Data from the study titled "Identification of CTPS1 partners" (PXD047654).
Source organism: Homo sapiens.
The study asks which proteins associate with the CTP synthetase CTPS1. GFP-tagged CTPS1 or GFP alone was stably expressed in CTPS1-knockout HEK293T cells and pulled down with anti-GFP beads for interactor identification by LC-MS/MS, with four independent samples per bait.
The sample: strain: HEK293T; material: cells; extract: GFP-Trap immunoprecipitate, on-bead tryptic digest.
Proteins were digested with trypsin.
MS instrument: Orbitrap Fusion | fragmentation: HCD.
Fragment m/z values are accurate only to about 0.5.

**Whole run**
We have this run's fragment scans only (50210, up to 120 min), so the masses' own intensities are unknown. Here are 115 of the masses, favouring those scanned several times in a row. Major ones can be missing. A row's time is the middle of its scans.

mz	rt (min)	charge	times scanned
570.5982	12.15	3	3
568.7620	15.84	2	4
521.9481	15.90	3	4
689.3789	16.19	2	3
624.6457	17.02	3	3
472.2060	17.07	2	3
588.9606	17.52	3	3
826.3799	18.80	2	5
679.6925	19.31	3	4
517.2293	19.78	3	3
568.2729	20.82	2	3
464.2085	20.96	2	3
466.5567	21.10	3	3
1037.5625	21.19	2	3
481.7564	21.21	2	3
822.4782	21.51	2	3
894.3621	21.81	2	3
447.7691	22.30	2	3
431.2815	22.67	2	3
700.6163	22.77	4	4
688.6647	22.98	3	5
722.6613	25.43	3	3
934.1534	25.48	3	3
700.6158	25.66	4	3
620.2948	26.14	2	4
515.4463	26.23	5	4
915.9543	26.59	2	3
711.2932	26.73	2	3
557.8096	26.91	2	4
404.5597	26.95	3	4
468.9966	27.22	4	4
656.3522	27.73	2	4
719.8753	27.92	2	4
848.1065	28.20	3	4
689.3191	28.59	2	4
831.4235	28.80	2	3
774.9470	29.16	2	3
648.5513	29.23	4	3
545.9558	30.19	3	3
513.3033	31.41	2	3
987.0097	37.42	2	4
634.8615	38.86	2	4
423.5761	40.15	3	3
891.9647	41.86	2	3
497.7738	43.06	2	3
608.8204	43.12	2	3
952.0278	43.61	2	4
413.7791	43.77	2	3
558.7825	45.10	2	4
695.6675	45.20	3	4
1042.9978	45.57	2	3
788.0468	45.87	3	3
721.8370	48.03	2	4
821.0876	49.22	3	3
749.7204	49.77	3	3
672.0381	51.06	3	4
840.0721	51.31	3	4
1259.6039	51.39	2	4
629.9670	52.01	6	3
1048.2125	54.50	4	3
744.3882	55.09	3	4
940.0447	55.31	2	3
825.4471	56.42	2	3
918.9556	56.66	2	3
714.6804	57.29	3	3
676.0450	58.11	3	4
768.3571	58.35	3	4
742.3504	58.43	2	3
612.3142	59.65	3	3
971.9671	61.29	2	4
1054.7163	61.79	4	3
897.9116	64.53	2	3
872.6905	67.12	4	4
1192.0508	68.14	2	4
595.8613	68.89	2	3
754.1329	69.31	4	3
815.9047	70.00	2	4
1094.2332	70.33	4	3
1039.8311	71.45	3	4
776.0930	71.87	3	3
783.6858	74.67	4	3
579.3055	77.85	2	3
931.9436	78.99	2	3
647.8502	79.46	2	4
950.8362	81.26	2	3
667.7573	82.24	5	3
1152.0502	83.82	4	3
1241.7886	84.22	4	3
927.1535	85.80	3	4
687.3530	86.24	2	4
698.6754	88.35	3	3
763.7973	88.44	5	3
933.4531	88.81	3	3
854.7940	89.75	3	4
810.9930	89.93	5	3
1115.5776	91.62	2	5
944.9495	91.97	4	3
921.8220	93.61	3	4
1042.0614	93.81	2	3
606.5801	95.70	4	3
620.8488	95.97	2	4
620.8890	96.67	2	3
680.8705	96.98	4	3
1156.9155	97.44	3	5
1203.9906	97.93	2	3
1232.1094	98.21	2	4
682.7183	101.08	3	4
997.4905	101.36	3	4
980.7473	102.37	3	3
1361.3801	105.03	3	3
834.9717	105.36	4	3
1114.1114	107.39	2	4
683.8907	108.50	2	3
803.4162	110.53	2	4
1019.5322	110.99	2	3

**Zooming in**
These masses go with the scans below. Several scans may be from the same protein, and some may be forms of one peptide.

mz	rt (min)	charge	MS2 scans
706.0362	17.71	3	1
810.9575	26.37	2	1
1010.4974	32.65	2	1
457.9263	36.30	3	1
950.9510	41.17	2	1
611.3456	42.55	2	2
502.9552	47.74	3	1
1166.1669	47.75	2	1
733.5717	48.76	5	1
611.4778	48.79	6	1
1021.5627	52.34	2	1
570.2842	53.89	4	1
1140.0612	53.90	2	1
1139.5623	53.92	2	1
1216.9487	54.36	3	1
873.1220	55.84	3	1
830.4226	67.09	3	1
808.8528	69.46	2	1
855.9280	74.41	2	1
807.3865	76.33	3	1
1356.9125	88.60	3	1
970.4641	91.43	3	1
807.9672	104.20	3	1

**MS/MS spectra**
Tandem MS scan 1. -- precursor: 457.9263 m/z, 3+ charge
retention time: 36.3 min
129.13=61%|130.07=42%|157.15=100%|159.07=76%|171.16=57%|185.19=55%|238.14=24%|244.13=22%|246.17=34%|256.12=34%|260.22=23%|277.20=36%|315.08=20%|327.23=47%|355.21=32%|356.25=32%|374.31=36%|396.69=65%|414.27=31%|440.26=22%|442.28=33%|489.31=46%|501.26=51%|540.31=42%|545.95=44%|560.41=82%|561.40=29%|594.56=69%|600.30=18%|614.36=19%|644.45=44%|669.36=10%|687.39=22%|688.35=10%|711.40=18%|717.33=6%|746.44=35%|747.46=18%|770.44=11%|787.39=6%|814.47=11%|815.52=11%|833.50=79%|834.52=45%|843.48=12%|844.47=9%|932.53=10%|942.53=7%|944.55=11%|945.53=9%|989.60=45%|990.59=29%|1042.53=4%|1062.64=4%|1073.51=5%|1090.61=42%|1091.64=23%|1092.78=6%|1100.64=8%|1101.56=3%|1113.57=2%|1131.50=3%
Labelled peaks: y2 (246.17) | y3 (374.31) | y4 (489.31) | y5 (560.41) | y6 (746.44) | y7 (833.50) | y8 (932.53) | y9 (989.60) | y10 (1090.61) | y10^2+ (545.95) | y11^2+ (594.56) | y11^3+ (396.69) | b2 (185.19) | b5 (440.26) | b9^2+ (442.28) | y1-H2O (129.13) | y3-H2O (356.25) | y10-NH3 (1073.51) | a2 (157.15) | immonium W (159.07) | y5 13C (561.40) | y6 13C (747.46) | y7 13C (834.52) | y9 13C (990.59) | y10 13C (1091.64)
Sequences that fit:
1. LAPTGVSWADKVK [0.99]
Source protein: S phase cyclin A-associated protein in the endoplasmic reticulum (SCAPER, Q9BY12)

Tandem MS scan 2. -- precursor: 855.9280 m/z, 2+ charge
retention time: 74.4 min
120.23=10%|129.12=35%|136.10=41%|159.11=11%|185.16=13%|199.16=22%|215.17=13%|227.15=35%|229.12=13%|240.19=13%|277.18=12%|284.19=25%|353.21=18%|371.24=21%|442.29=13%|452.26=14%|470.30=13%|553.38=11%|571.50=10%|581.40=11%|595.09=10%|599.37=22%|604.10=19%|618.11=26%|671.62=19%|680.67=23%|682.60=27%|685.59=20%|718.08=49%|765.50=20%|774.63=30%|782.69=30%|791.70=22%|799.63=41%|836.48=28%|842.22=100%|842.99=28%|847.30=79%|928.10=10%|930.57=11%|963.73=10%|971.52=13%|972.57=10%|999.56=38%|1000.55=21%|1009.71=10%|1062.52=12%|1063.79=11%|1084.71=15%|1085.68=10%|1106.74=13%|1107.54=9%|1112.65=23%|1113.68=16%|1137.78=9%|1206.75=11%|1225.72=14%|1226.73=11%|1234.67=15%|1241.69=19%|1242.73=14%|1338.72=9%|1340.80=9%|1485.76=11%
Labelled peaks: nothing assigned
Sequences that fit: unidentified

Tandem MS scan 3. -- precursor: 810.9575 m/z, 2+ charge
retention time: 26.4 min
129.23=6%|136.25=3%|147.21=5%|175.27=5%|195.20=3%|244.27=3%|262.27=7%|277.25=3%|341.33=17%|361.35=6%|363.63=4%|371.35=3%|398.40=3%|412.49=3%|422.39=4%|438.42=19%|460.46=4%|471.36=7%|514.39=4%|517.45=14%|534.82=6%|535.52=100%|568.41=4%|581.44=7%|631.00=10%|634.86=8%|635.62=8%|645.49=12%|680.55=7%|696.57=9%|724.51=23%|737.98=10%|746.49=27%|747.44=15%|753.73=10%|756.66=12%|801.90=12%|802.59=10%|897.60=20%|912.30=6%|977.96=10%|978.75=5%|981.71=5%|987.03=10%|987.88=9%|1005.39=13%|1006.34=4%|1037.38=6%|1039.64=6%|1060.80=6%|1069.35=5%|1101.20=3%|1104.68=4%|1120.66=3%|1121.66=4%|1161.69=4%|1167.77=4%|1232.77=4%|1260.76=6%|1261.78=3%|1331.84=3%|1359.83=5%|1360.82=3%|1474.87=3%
Labelled peaks: y1 (147.21) | y2 (262.27) | y3 (361.35) | y4 (460.46) | y5 (517.45) | y9 (897.60) | y14^2+ (753.73) | b4 (514.39) | b6 (724.51) | b10 (1104.68) | b11 (1161.69) | b11^2+ (581.44) | b12 (1260.76) | b12^2+ (631.00) | b13 (1359.83) | b14 (1474.87) | b14^2+ (737.98) | y1-H2O (129.23) | a6 (696.57) | a12 (1232.77) | precursor-H2O^2+ (801.90) | b12 13C (1261.78) | b13 13C (1360.82)
Sequences that fit:
1. DRKNPLPPSVGVVDK [0.99]
Source protein: SERPINE1 mRNA-binding protein 1 (SERBP1, Q8NC51)

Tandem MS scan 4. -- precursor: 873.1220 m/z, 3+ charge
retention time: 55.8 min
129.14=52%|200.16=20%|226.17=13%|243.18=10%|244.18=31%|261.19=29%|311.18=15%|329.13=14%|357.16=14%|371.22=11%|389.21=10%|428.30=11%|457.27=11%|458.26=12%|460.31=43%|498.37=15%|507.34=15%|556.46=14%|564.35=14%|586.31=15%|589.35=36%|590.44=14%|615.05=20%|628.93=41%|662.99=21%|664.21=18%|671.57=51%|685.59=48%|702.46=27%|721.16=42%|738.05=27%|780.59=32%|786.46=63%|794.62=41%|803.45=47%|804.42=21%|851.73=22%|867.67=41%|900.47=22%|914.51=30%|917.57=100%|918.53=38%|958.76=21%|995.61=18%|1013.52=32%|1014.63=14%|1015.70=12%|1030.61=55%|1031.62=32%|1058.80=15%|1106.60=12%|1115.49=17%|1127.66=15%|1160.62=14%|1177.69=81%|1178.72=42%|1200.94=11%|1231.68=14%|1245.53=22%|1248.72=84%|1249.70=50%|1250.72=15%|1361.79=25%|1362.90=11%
Labelled peaks: y2 (261.19) | y3 (389.21) | y4 (460.31) | y5 (589.35) | y6 (702.46) | y7 (803.45) | y8 (917.57) | y9 (1030.61) | y10 (1177.69) | y11 (1248.72) | y12 (1361.79) | y22^2+ (1245.53) | b2 (200.16) | b4 (457.27) | b5 (586.31) | b7 (786.46) | b8 (914.51) | b9 (1013.52) | b9^2+ (507.34) | b10 (1127.66) | b10^2+ (564.35) | b11^2+ (628.93) | b12^2+ (685.59) | b14^2+ (794.62) | b17^2+ (958.76) | b20^2+ (1115.49) | y1-H2O (129.14) | y2-H2O (243.18) | y2-NH3 (244.18) | y3-H2O (371.22) | y8-NH3 (900.47) | y10-NH3 (1160.62) | y11-NH3 (1231.68) | b3-NH3 (311.18) | b9-H2O (995.61) | b13^2+ or y19^3+ (721.16) | y5 13C (590.44) | y7 13C (804.42) | y8 13C (918.53) | b9 13C (1014.63) | y9 13C (1031.62) | y10 13C (1178.72) | y11 13C (1249.70) | y12 13C (1362.90)
Sequences that fit:
1. KAQEEEAKVNEIAFINTLEAQNK [0.99]
Source protein: S phase cyclin A-associated protein in the endoplasmic reticulum (SCAPER, Q9BY12)

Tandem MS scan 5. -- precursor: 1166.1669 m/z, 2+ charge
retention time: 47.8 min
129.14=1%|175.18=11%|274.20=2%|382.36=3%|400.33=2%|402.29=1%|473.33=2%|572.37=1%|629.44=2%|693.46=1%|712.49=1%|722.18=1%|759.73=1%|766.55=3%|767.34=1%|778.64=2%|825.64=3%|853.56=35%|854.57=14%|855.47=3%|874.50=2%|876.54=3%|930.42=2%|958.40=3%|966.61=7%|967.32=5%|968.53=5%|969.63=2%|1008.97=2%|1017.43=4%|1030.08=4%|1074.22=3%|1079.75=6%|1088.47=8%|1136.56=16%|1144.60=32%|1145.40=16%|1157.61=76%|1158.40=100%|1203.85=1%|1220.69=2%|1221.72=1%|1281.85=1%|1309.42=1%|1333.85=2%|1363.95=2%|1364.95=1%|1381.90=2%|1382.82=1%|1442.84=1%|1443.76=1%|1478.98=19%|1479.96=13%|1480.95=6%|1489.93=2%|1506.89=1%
Labelled peaks: y1 (175.18) | y3 (402.29) | y4 (473.33) | y6 (629.44) | y7 (766.55) | y8 (853.56) | y9 (968.53) | y16^2+ (874.50) | y18^2+ (966.61) | y19^2+ (1017.43) | b4 (400.33) | b7 (712.49) | b8 (825.64) | b13 (1363.95) | b14 (1478.98) | y11-NH3 (1220.69) | y14-NH3 (1489.93) | b4-H2O (382.36) | precursor-H2O^2+ (1157.61) | y9 13C (969.63) | y11-NH3 13C (1221.72) | b13 13C (1364.95) | b14 13C (1479.96)
Sequences that fit:
1. KGLTPSQIGVILRDSHGVAQVR [0.99]
Source protein: Small ribosomal subunit protein uS15 (RPS13, P62277)

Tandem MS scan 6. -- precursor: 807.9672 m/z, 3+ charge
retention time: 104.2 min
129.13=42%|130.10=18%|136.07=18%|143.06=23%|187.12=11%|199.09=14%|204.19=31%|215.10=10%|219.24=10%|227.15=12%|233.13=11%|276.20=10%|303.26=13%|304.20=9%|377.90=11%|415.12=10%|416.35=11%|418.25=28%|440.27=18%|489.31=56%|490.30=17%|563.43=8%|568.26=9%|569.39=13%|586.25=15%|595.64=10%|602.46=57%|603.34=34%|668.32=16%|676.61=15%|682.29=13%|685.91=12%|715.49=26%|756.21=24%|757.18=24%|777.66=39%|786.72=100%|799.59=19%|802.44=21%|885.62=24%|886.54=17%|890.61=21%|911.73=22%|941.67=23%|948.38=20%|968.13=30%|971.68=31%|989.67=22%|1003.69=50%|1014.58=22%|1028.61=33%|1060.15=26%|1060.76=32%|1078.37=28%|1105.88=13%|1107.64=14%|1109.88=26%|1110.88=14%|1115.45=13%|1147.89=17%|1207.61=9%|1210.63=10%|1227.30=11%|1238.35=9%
Labelled peaks: nothing assigned
Sequences that fit: no reliable match

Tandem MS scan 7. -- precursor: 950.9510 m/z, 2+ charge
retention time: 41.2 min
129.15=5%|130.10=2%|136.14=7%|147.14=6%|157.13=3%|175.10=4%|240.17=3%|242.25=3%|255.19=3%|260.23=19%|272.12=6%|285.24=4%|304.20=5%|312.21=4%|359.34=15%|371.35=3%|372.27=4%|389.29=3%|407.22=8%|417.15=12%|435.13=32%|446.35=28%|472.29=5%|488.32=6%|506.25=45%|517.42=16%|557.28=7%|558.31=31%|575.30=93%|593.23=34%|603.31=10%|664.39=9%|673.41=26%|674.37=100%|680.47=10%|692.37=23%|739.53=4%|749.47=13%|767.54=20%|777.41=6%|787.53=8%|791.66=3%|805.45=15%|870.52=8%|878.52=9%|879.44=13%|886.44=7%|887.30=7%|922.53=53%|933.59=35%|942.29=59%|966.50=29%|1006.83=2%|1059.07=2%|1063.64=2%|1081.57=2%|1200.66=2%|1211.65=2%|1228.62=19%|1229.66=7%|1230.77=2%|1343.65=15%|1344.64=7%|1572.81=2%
Labelled peaks: y1 (175.10) | y2 (272.12) | y9 (966.50) | y10 (1081.57) | y11 (1228.62) | y12 (1343.65) | b2 (285.24) | b5 (558.31) | b6 (673.41) | b14 (1572.81) | y1-H2O (157.13) | y2-NH3 (255.19) | y3-NH3 (312.21) | y6-NH3 (674.37) | y10-H2O (1063.64) | y11-NH3 (1211.65) | a1 (129.15) | precursor-H2O^2+ (942.29) | y11 13C (1229.66) | y12 13C (1344.64)
Sequences that fit:
1. RKGTDDFDFAGSFQGPR [0.99]
Source protein: CCAAT/enhancer-binding protein zeta (CEBPZ, Q03701)

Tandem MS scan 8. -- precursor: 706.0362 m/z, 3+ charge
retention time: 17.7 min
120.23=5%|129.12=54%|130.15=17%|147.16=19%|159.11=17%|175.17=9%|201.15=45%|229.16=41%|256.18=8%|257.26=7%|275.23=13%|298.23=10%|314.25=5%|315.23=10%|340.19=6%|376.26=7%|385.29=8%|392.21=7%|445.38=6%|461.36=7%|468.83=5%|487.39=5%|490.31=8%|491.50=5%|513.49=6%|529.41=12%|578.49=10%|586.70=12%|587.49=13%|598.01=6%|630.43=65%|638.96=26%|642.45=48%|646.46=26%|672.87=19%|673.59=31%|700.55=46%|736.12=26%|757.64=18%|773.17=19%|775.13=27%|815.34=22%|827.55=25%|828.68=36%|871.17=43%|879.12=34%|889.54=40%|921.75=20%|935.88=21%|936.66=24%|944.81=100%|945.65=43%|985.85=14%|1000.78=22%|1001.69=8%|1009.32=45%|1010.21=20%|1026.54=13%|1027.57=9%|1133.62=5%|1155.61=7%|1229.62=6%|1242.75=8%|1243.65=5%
Labelled peaks: y1 (147.16) | y2 (275.23) | y3 (461.36) | y5 (646.46) | y8 (889.54) | y8^2+ (445.38) | y11 (1229.62) | y13^2+ (757.64) | y15^2+ (871.17) | y16^2+ (944.81) | y16^3+ (630.43) | y17^2+ (1009.32) | b2 (229.16) | b3 (376.26) | b4 (490.31) | b13^2+ (736.12) | b15^2+ (828.68) | b16^2+ (921.75) | b17^2+ (985.85) | y1-H2O (129.12) | a2 (201.15) | immonium F (120.23) | immonium W (159.11)
Sequences that fit:
1. VEFNIRKPNEGADGQWKK [0.99]
Source protein: SERPINE1 mRNA-binding protein 1 (SERBP1, Q8NC51)

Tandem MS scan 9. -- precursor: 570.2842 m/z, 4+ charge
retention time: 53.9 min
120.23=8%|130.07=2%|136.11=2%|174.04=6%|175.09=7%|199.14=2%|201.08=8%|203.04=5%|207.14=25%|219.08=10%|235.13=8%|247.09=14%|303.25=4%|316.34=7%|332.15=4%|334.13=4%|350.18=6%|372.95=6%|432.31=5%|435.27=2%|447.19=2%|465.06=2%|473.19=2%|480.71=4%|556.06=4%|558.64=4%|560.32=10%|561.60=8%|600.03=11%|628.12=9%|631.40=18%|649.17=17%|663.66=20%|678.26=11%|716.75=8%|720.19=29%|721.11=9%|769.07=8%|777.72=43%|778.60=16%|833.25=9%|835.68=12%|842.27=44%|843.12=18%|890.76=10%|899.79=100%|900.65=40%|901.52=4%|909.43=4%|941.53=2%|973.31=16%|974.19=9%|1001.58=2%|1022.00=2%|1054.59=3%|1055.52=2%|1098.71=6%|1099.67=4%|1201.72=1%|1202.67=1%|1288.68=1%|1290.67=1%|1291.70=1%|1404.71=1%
Labelled peaks: y2 (303.25) | y3 (432.31) | y4 (560.32) | y5 (631.40) | y6^2+ (372.95) | y9 (1001.58) | y10 (1098.71) | y11^2+ (628.12) | y12^2+ (663.66) | y13^2+ (720.19) | y14^2+ (777.72) | y15^2+ (842.27) | y16^2+ (899.79) | y16^3+ (600.03) | y17^2+ (973.31) | y17^3+ (649.17) | y18^3+ (678.26) | b2 (247.09) | b3 (334.13) | y1-NH3 (130.07) | y15-H2O^2+ (833.25) | y16-H2O^2+ (890.76) | a2 (219.08) | immonium F (120.23) | y10 13C (1099.67)
Sequences that fit:
1. MDSFDEDLARPSGLLAQERK [0.99]
Source protein: Thyroid hormone receptor-associated protein 3 (THRAP3, Q9Y2W1)

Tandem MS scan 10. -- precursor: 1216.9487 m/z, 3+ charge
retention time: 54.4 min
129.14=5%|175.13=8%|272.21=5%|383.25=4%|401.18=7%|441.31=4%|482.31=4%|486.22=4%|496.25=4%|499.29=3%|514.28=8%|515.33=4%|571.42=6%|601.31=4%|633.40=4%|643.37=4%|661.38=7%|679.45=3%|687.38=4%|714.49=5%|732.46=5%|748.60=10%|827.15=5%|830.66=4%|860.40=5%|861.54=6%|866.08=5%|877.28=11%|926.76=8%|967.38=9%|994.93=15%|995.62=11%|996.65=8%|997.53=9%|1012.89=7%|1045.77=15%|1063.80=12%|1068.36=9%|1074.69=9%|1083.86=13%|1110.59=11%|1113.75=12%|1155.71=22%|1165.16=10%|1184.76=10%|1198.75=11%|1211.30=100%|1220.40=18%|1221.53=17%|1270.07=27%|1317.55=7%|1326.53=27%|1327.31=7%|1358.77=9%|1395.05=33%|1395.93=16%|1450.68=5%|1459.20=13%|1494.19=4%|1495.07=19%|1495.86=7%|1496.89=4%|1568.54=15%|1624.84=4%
Labelled peaks: y1 (175.13) | y3 (441.31) | y10 (1074.69) | y12 (1358.77) | y13^2+ (748.60) | y14 (1624.84) | y15^2+ (877.28) | y16^2+ (926.76) | y17^2+ (994.93) | y18^2+ (1063.80) | y21^2+ (1220.40) | y22^2+ (1270.07) | y23^2+ (1326.53) | y24^2+ (1395.05) | y25^2+ (1459.20) | y26^2+ (1494.19) | y27^3+ (1045.77) | y30^3+ (1155.71) | b3 (272.21) | b4 (401.18) | b5 (514.28) | b6 (661.38) | b7 (732.46) | b8 (860.40) | b9 (997.53) | b9^2+ (499.29) | b10 (1110.59) | b15^2+ (830.66) | b18^2+ (1012.89) | b4-H2O (383.25) | b5-H2O (496.25) | b6-H2O (643.37) | b7-H2O (714.49) | b19-H2O^2+ (1068.36) | a6 (633.40) | b5 13C (515.33)
Sequences that fit:
1. SPSELFAQHIVTIVHHVKEHHFGSSGMTLHER isolated at M+1 [0.99]
Source protein: Thyroid hormone receptor-associated protein 3 (THRAP3, Q9Y2W1)

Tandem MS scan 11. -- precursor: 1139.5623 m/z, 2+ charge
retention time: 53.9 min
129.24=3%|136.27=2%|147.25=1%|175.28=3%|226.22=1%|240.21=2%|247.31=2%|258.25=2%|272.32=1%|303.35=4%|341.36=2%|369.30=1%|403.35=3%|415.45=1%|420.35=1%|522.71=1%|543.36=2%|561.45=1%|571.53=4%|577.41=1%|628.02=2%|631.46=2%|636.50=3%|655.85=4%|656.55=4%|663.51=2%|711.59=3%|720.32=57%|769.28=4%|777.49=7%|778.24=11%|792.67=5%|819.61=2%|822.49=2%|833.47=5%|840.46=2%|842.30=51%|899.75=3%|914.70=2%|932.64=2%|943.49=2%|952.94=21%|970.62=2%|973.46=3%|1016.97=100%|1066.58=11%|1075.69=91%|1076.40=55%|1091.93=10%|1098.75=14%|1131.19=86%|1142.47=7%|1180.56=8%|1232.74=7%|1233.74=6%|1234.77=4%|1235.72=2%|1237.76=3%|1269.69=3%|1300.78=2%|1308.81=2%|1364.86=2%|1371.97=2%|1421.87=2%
The same neutral mass as scan 9, at another charge and at about the same time. The peaks in common include scan 9's y2, y5, y10, y12^2+, y13^2+, y14^2+, y15^2+ and y16^2+.
Labelled peaks: y2 (303.35) | y5 (631.46) | y8 (914.70) | y10 (1098.75) | y12^2+ (663.51) | y13^2+ (720.32) | y14^2+ (777.49) | y15^2+ (842.30) | y16^2+ (899.75) | y18^2+ (1016.97) | b2 (247.31) | b10 (1180.56) | b19^2+ (1066.58) | y1-H2O (129.24) | y11-NH3 (1237.76) | y12-NH3 (1308.81)
Sequences that fit:
1. MDSFDEDLARPSGLLAQERK [0.99]
Source protein: Thyroid hormone receptor-associated protein 3 (THRAP3, Q9Y2W1)

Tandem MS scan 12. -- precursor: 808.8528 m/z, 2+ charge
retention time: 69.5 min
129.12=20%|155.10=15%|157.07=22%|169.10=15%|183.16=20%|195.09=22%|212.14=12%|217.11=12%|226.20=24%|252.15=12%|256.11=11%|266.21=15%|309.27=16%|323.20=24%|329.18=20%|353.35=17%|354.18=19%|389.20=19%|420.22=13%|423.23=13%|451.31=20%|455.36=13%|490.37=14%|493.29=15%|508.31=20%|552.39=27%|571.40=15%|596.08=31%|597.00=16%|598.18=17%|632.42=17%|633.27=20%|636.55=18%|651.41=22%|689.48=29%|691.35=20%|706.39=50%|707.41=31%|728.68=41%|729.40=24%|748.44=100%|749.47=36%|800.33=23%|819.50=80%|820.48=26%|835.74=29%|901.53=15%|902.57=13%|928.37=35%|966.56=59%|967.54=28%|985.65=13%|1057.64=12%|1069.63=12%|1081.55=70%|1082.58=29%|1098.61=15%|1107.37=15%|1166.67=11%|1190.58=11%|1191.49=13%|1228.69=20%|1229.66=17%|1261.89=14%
Compared with scan 7, the neutral mass is about 284.20 Da lighter. The peaks in common include scan 7's y9, y10 and y11. Shifted by that mass: scan 7's b6 to 389.20 (b4 here).
Labelled peaks: y3 (329.18) | y6 (691.35) | y7 (748.44) | y8 (819.50) | y9 (966.56) | y10 (1081.55) | y11 (1228.69) | b4 (389.20) | b6 (651.41) | b3-H2O (256.11) | b6-H2O (633.27) | a5 (508.31) | y7 13C (749.47) | y8 13C (820.48) | y9 13C (967.54) | y10 13C (1082.58) | y11 13C (1229.66)
Sequences that fit:
1. GTDDFDFAGSFQGPR [0.99]
Source protein: CCAAT/enhancer-binding protein zeta (CEBPZ, Q03701)

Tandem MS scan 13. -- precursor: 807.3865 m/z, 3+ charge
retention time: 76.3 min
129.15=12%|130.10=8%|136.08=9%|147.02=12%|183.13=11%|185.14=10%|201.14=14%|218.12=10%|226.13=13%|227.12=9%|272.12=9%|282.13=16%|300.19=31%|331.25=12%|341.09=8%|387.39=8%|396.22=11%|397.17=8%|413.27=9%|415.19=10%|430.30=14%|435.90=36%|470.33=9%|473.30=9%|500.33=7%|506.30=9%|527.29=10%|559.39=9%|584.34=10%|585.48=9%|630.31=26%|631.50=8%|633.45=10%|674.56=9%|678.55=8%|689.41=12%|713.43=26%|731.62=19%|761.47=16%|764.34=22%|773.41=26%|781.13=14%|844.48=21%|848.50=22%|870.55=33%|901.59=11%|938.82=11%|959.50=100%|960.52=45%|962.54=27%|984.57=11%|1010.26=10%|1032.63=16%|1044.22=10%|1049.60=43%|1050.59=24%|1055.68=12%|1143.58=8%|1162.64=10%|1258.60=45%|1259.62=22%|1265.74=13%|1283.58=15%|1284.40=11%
Labelled peaks: y1 (147.02) | y2 (218.12) | y3 (331.25) | y4 (430.30) | y5 (559.39) | y7 (761.47) | y8 (848.50) | y9 (962.54) | y10 (1049.60) | y11 (1162.64) | y14^2+ (731.62) | b3 (341.09) | b4 (470.33) | b5 (584.34) | b6 (713.43) | b7 (844.48) | b8 (959.50) | b10 (1143.58) | b11 (1258.60) | y1-H2O (129.15) | y2-NH3 (201.14) | b8 13C (960.52) | y10 13C (1050.59) | b11 13C (1259.62)
Sequences that fit:
1. ARIENEMDPSDISNSMAEVLAK [0.99]
Source protein: S phase cyclin A-associated protein in the endoplasmic reticulum (SCAPER, Q9BY12)

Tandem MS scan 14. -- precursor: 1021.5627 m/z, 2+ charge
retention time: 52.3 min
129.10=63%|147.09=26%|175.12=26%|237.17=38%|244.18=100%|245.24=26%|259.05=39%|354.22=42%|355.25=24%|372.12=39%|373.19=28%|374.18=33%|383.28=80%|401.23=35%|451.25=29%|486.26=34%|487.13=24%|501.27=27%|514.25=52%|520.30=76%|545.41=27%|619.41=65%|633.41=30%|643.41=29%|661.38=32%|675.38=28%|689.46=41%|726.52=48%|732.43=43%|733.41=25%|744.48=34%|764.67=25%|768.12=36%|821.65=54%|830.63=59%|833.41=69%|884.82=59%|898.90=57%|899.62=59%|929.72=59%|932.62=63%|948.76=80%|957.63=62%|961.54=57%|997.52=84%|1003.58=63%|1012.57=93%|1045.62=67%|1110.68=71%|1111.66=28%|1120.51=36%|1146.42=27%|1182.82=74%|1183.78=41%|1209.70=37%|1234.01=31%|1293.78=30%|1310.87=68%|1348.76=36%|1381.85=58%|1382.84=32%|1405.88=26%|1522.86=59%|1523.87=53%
Labelled peaks: y1 (147.09) | y3 (383.28) | y4 (520.30) | y5 (619.41) | y7 (833.41) | y8 (932.62) | y9 (1045.62) | y10 (1182.82) | y11 (1310.87) | y12 (1381.85) | y14^2+ (821.65) | y16^2+ (929.72) | b4 (401.23) | b5 (514.25) | b6 (661.38) | b9 (997.52) | b10 (1110.68) | b11 (1209.70) | b14 (1522.86) | b15^2+ (830.63) | y1-H2O (129.10) | b6-H2O (643.41) | b13-H2O (1405.88) | a3 (244.18) | a5 (486.26) | a6 (633.41) | b7 or y6 (732.43) | precursor-H2O^2+ (1012.57) | b10 13C (1111.66) | y10 13C (1183.78) | y12 13C (1382.84) | b14 13C (1523.87)
Sequences that fit:
1. SPSELFAQHIVTIVHHVK [0.99]
Source protein: Thyroid hormone receptor-associated protein 3 (THRAP3, Q9Y2W1)

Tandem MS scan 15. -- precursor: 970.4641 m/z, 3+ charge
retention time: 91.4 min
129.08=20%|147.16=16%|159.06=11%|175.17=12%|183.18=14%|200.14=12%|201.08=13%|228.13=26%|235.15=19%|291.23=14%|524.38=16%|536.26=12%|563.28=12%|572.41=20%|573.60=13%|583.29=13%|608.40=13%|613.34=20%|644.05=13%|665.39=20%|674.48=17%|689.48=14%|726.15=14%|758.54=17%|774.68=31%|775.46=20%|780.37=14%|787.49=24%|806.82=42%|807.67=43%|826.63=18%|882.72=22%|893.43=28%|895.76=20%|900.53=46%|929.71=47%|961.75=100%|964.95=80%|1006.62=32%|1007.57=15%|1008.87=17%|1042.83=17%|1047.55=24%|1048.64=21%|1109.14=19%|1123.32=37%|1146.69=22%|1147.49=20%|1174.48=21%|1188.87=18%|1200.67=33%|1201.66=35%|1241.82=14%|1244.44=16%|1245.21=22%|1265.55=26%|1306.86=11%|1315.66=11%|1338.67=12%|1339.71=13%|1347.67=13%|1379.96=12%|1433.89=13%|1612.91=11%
Labelled peaks: y1 (147.16) | y3 (291.23) | y5 (536.26) | y6 (665.39) | y7 (780.37) | y8 (893.43) | y9 (1006.62) | y10^2+ (572.41) | y11 (1200.67) | y12 (1347.67) | y12^2+ (674.48) | y16^2+ (882.72) | b5 (613.34) | b7 (787.49) | b8 (900.53) | b9 (1047.55) | b9^2+ (524.38) | b10 (1146.69) | b13 (1433.89) | b20^2+ (1123.32) | b24^2+ (1338.67) | y9 13C (1007.57)
Sequences that fit:
1. RNLNDSSLFVSAEEFGHLLDENMGSK [0.99]
Source protein: CCAAT/enhancer-binding protein zeta (CEBPZ, Q03701)

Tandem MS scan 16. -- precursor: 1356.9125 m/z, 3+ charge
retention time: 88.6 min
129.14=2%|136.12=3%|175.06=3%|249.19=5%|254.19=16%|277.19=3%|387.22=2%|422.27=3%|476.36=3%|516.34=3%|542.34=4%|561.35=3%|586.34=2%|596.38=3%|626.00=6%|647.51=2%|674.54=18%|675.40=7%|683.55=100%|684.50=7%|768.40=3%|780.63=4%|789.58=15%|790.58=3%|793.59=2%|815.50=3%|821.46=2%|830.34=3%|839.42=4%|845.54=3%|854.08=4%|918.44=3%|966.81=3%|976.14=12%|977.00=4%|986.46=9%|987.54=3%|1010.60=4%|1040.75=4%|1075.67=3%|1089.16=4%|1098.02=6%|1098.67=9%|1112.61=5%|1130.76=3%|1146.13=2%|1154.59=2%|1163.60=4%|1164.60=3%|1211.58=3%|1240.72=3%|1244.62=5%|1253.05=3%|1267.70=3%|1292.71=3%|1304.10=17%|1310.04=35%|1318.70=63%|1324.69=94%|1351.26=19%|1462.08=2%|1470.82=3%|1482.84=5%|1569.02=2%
Labelled peaks: y1 (175.06) | y3 (387.22) | y4 (516.34) | y7 (845.54) | y10 (1163.60) | y11 (1292.71) | y14^2+ (830.34) | y22^2+ (1304.10) | b2 (254.19) | b4 (596.38) | b7^2+ (476.36) | b9^2+ (561.35) | b10^2+ (626.00) | b11^2+ (683.55) | b13^2+ (789.58) | b15^2+ (918.44) | b16^2+ (976.14) | b17^2+ (1040.75) | b18^2+ (1098.02) | y17-H2O^2+ (986.46) | b3-H2O (422.27) | b11-H2O^2+ (674.54) | a1 (129.14) | precursor-H3PO4^3+ (1324.69) | precursor-H2O^3+ (1351.26) | y10 13C (1164.60)
Sequences that fit:
1. RPWRPEEAVEDPDEEDEDNTS[+79.9663]EAENGFSLEEVLR [0.75]
2. RPWRPEEAVEDPDEEDEDNT[+79.9663]SEAENGFSLEEVLR [0.15]
Localization is not certain.
Source protein: CCAAT/enhancer-binding protein zeta (CEBPZ, Q03701)

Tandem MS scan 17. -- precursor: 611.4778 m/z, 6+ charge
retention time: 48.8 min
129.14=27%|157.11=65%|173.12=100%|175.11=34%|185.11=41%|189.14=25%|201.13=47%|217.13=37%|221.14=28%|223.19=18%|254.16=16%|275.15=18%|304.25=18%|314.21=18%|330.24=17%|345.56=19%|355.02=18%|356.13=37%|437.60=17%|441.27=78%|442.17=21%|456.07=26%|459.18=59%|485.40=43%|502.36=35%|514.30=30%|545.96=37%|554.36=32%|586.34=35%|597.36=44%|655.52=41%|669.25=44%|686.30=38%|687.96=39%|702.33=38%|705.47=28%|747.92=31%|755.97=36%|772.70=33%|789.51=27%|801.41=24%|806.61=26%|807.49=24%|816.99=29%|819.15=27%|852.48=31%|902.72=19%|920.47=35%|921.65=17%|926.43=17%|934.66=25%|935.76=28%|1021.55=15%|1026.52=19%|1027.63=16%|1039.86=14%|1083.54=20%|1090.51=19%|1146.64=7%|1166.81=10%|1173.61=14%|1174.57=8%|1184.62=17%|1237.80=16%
Labelled peaks: y1 (175.11) | y2 (304.25) | y3 (441.27) | y3^2+ (221.14) | y4 (554.36) | y5 (655.52) | y10 (1090.51) | y10^2+ (545.96) | y12^2+ (687.96) | y16^2+ (934.66) | y17^3+ (669.25) | y19^3+ (747.92) | y21^3+ (819.15) | y22^3+ (852.48) | b2 (185.11) | b5 (514.30) | b3-H2O (254.16) | a2 or y1-H2O (157.11) | y24^3+ or b25^3+ (935.76) | y3 13C (442.17)
Sequences that fit:
1. SPSELFAQHIVTIVHHVKEHHFGSSGM[+15.9949]TLHER [0.99]
Source protein: Thyroid hormone receptor-associated protein 3 (THRAP3, Q9Y2W1)

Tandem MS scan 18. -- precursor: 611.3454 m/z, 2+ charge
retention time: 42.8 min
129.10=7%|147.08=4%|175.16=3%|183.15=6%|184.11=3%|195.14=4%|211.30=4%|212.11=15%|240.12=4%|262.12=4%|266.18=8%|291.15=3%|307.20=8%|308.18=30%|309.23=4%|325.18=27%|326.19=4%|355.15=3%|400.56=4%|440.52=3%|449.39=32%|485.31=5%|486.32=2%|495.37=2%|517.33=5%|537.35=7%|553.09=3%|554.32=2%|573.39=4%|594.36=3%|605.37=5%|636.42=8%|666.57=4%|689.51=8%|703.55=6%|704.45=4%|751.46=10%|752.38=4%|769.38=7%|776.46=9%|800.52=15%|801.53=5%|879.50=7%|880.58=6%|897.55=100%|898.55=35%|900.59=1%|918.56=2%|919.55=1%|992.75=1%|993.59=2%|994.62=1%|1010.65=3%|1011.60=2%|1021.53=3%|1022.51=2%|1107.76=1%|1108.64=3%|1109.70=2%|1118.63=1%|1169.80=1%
Against scan 3, the neutral mass is about 399.22 Da lighter. Recurring here: that scan's y1, y2, y5 and y9. Shifted by that mass: that scan's b6 to 325.18 (b3 here).
Labelled peaks: y1 (147.08) | y2 (262.12) | y5 (517.33) | y7 (703.55) | y8 (800.52) | y9 (897.55) | y9^2+ (449.39) | y10 (1010.65) | b2 (212.11) | b3 (325.18) | y1-H2O (129.10) | y9-H2O (879.50) | y10-NH3 (993.59) | b2-NH3 (195.14) | b3-H2O (307.20) | b3-NH3 (308.18) | y8 13C (801.53) | y9 13C (898.55) | y10-NH3 13C (994.62)
Sequences that fit:
1. NPLPPSVGVVDK [0.99]
Source protein: SERPINE1 mRNA-binding protein 1 (SERBP1, Q8NC51)

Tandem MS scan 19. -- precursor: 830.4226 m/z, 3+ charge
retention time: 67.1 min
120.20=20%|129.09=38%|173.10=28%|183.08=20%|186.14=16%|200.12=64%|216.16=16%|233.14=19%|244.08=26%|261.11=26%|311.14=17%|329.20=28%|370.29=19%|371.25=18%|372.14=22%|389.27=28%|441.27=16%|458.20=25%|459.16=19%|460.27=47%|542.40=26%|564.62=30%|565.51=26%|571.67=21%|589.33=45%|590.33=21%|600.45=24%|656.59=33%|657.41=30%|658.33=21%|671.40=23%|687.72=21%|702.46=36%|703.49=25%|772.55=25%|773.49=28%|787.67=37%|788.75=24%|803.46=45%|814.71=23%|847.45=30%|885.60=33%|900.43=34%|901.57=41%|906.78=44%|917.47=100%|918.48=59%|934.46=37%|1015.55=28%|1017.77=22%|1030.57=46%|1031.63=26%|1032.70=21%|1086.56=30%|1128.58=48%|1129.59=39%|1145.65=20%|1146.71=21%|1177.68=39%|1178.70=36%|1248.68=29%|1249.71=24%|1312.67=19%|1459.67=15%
Relative to scan 4, this peptide measures about 128.10 Da lighter. The peaks in common include scan 4's y4, y5, y6, y7, y8, y9, y10 and y11. Moved by the same mass: scan 4's b4 to 329.20 (b3 here), b5 to 458.20 (b4 here).
Labelled peaks: y2 (261.11) | y3 (389.27) | y4 (460.27) | y5 (589.33) | y6 (702.46) | y7 (803.46) | y8 (917.47) | y9 (1030.57) | y10 (1177.68) | y11 (1248.68) | y20^2+ (1145.65) | b2 (200.12) | b3 (329.20) | b4 (458.20) | b10 (1128.58) | b12 (1312.67) | b13 (1459.67) | b18^2+ (1015.55) | y1-H2O (129.09) | y2-NH3 (244.08) | y3-NH3 (372.14) | y8-NH3 (900.43) | b2-NH3 (183.08) | b3-H2O (311.14) | b4-NH3 (441.27) | b8 or b16-H2O^2+ (885.60) | immonium F (120.20) | y5 13C (590.33) | y8 13C (918.48) | y9 13C (1031.63) | b10 13C (1129.59) | y10 13C (1178.70) | y11 13C (1249.71)
Sequences that fit:
1. AQEEEAKVNEIAFINTLEAQNK [0.99]
Source protein: S phase cyclin A-associated protein in the endoplasmic reticulum (SCAPER, Q9BY12)

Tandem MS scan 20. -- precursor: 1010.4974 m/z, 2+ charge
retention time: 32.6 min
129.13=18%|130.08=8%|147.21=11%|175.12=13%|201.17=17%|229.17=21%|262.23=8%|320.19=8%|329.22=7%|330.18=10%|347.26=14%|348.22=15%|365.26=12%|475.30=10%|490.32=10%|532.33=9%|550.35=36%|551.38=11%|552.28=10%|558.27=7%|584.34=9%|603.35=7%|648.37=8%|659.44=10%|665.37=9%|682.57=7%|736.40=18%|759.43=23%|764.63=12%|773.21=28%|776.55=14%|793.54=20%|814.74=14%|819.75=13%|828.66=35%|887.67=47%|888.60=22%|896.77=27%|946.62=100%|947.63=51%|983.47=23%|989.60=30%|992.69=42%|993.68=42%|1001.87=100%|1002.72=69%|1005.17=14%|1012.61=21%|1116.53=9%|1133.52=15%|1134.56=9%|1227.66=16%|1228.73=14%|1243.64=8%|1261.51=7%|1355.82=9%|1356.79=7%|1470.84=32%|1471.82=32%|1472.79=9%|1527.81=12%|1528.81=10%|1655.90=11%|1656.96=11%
Relative to scan 8, this peptide measures about 96.11 Da lighter. Recurring here: that scan's b2, b4, b15^2+ and y1. Moved by the same mass, divided by the ion's charge: scan 8's y3 to 365.26 (y2 here), y5 to 550.35 (y4 here), y8 to 793.54 (y7 here), y11 to 1133.52 (y10 here), y16^2+ to 896.77 (y15^2+ here).
Labelled peaks: y1 (147.21) | y2 (365.26) | y4 (550.35) | y5 (665.37) | y6 (736.40) | y7 (793.54) | y10 (1133.52) | y11 (1261.51) | y15^2+ (896.77) | b2 (229.17) | b4 (490.32) | b5 (603.35) | b6 (759.43) | b7 (887.67) | b10 (1227.66) | b12 (1355.82) | b13 (1470.84) | b14 (1527.81) | b14^2+ (764.63) | b15 (1655.90) | b15^2+ (828.66) | y1-H2O (129.13) | y2-H2O (347.26) | y3-H2O (475.30) | y4-H2O (532.33) | y5-NH3 (648.37) | y10-NH3 (1116.53) | y10-H2O^2+ (558.27) | y11-H2O (1243.64) | a2 (201.17) | a3 or y2-NH3 (348.22) | precursor-H2O^2+ (1001.87) | y4 13C (551.38) | b7 13C (888.60) | y10 13C (1134.56) | b10 13C (1228.73) | b12 13C (1356.79) | b13 13C (1471.82) | b14 13C (1528.81) | b15 13C (1656.96)
Sequences that fit:
1. VEFNIRKPNEGADGQW[+31.9898]K [0.90]
Source protein: SERPINE1 mRNA-binding protein 1 (SERBP1, Q8NC51)

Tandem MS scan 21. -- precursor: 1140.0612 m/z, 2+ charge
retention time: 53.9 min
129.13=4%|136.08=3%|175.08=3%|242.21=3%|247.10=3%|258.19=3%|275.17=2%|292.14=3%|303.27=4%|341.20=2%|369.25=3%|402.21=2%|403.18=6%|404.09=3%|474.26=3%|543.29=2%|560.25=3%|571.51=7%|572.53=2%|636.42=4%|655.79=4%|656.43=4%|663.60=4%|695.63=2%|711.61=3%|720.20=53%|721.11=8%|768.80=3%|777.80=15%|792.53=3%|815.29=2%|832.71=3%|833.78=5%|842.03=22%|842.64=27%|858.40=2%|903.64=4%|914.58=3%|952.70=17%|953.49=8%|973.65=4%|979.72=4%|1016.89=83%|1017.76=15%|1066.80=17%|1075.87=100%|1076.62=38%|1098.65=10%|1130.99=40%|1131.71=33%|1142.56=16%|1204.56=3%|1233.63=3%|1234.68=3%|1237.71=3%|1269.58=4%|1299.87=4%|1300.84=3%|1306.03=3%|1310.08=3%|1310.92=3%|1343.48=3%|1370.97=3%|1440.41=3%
Labelled peaks: y2 (303.27) | y4 (560.25) | y8 (914.58) | y10 (1098.65) | y12^2+ (663.60) | y13^2+ (720.20) | y14^2+ (777.80) | y15^2+ (842.03) | y18^2+ (1016.89) | b2 (247.10) | b19^2+ (1066.80) | y1-H2O (129.13) | y4-NH3 (543.29) | y11-NH3 (1237.71) | precursor-H2O^2+ (1130.99)
Sequences that fit:
1. MDSFDEDLARPSGLLAQERK isolated at M+1 [0.99]
Source protein: Thyroid hormone receptor-associated protein 3 (THRAP3, Q9Y2W1)

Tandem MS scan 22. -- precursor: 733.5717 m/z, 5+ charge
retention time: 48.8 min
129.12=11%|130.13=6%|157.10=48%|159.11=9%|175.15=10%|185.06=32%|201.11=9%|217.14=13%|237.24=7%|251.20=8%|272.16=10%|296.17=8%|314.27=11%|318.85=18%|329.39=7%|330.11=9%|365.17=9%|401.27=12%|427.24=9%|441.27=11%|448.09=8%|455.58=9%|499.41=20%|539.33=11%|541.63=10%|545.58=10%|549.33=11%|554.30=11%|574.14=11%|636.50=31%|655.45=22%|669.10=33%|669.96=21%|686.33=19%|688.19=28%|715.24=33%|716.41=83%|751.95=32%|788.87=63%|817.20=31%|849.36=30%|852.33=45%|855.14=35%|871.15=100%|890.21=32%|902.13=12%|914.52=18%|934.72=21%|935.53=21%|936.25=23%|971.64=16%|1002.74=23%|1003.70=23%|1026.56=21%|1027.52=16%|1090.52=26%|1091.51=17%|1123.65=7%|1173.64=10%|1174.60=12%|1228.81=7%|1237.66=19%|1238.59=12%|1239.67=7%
Same neutral mass as scan 17, at another charge and at about the same time. Shared peaks include scan 17's y1, y3, y4, y5, y10, y16^2+, y17^3+ and y22^3+.
Labelled peaks: y1 (175.15) | y3 (441.27) | y4 (554.30) | y5 (655.45) | y10 (1090.52) | y11 (1237.66) | y16^2+ (934.72) | y17^3+ (669.10) | y22^3+ (852.33) | b2 (185.06) | b3 (272.16) | b4 (401.27) | b9^2+ (499.41) | a2 or y1-H2O (157.10) | y23^3+ or b16-H2O^2+ (890.21) | y10 13C (1091.51) | y11 13C (1238.59)
Sequences that fit:
1. SPSELFAQHIVTIVHHVKEHHFGSSGM[+15.9949]TLHER [0.90]
Source protein: Thyroid hormone receptor-associated protein 3 (THRAP3, Q9Y2W1)

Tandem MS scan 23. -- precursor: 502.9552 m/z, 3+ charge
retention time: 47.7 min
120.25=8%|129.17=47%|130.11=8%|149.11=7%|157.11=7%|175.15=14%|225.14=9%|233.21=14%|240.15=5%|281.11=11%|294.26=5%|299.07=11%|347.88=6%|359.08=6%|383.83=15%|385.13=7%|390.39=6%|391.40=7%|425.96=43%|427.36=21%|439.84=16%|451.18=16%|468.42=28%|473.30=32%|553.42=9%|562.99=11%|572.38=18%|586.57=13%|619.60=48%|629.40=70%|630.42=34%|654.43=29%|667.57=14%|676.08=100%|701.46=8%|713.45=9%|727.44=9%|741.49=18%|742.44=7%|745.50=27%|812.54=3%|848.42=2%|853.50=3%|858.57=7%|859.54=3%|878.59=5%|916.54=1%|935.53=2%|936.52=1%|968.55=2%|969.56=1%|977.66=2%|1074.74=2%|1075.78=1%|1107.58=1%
Against scan 5, this peptide measures about 824.48 Da lighter. Shared peaks include that scan's y1, y4, y6, y8 and y9. Moved by the same mass: that scan's b14 to 654.43 (b6 here).
Labelled peaks: y1 (175.15) | y4 (473.30) | y5 (572.38) | y6 (629.40) | y7^2+ (383.83) | y8 (853.50) | y8^2+ (427.36) | y9 (968.55) | y10^2+ (562.99) | y11^2+ (619.60) | y12^2+ (676.08) | y12^3+ (451.18) | b6 (654.43) | b7 (741.49) | b8 (878.59) | b8^2+ (439.84) | b9 (935.53) | b9^2+ (468.42) | b11^2+ (553.42) | a2 (129.17) | y6 13C (630.42) | b7 13C (742.44) | y9 13C (969.56)
Sequences that fit:
1. GVILRDSHGVAQVR [0.99]
Source protein: Small ribosomal subunit protein uS15 (RPS13, P62277)

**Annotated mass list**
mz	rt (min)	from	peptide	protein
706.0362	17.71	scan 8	VEFNIRKPNEGADGQWKK	SERBP1
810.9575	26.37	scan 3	DRKNPLPPSVGVVDK	SERBP1
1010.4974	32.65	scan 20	VEFNIRKPNEGADGQW[+31.9898]K	SERBP1
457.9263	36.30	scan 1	LAPTGVSWADKVK	SCAPER
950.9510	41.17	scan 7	RKGTDDFDFAGSFQGPR	CEBPZ
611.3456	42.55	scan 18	NPLPPSVGVVDK	SERBP1
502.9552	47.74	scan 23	GVILRDSHGVAQVR	RPS13
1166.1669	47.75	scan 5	KGLTPSQIGVILRDSHGVAQVR	RPS13
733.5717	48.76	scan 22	SPSELFAQHIVTIVHHVKEHHFGSSGM[+15.9949]TLHER	THRAP3
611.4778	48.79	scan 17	SPSELFAQHIVTIVHHVKEHHFGSSGM[+15.9949]TLHER	THRAP3
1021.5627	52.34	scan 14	SPSELFAQHIVTIVHHVK	THRAP3
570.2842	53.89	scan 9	MDSFDEDLARPSGLLAQERK	THRAP3
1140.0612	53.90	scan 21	MDSFDEDLARPSGLLAQERK isolated at M+1	THRAP3
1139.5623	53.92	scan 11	MDSFDEDLARPSGLLAQERK	THRAP3
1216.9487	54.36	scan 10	SPSELFAQHIVTIVHHVKEHHFGSSGMTLHER isolated at M+1	THRAP3
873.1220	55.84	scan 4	KAQEEEAKVNEIAFINTLEAQNK	SCAPER
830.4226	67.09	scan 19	AQEEEAKVNEIAFINTLEAQNK	SCAPER
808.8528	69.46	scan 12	GTDDFDFAGSFQGPR	CEBPZ
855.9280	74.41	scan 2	unknown	-
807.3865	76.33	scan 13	ARIENEMDPSDISNSMAEVLAK	SCAPER
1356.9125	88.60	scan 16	RPWRPEEAVEDPDEEDEDNTS[+79.9663]EAENGFSLEEVLR (site uncertain)	CEBPZ
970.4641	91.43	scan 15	RNLNDSSLFVSAEEFGHLLDENMGSK	CEBPZ
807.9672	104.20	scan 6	unknown	-

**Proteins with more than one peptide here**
- Scans 1, 4, 13 and 19: 4 peptides of S phase cyclin A-associated protein in the endoplasmic reticulum (SCAPER, Q9BY12). These scans cover residues 215-227, 403-424 and 615-637 of its 1400 residues.
- Scans 3, 8, 18 and 20: 4 peptides of SERPINE1 mRNA-binding protein 1 (SERBP1, Q8NC51). These scans cover residues 77-91 and 304-321 of its 408 residues.
- Scans 5 and 23: 2 peptides of Small ribosomal subunit protein uS15 (RPS13, P62277). These scans cover residues 43-64 of its 151 residues.
- Scans 7, 12, 15 and 16: 4 peptides of CCAAT/enhancer-binding protein zeta (CEBPZ, Q03701). These scans cover residues 14-47, 948-964 and 968-993 of its 1054 residues.
- Scans 9, 10, 11, 14, 17, 21 and 22: 3 peptides of Thyroid hormone receptor-associated protein 3 (THRAP3, Q9Y2W1). These scans cover residues 573-592 and 622-653 of its 955 residues.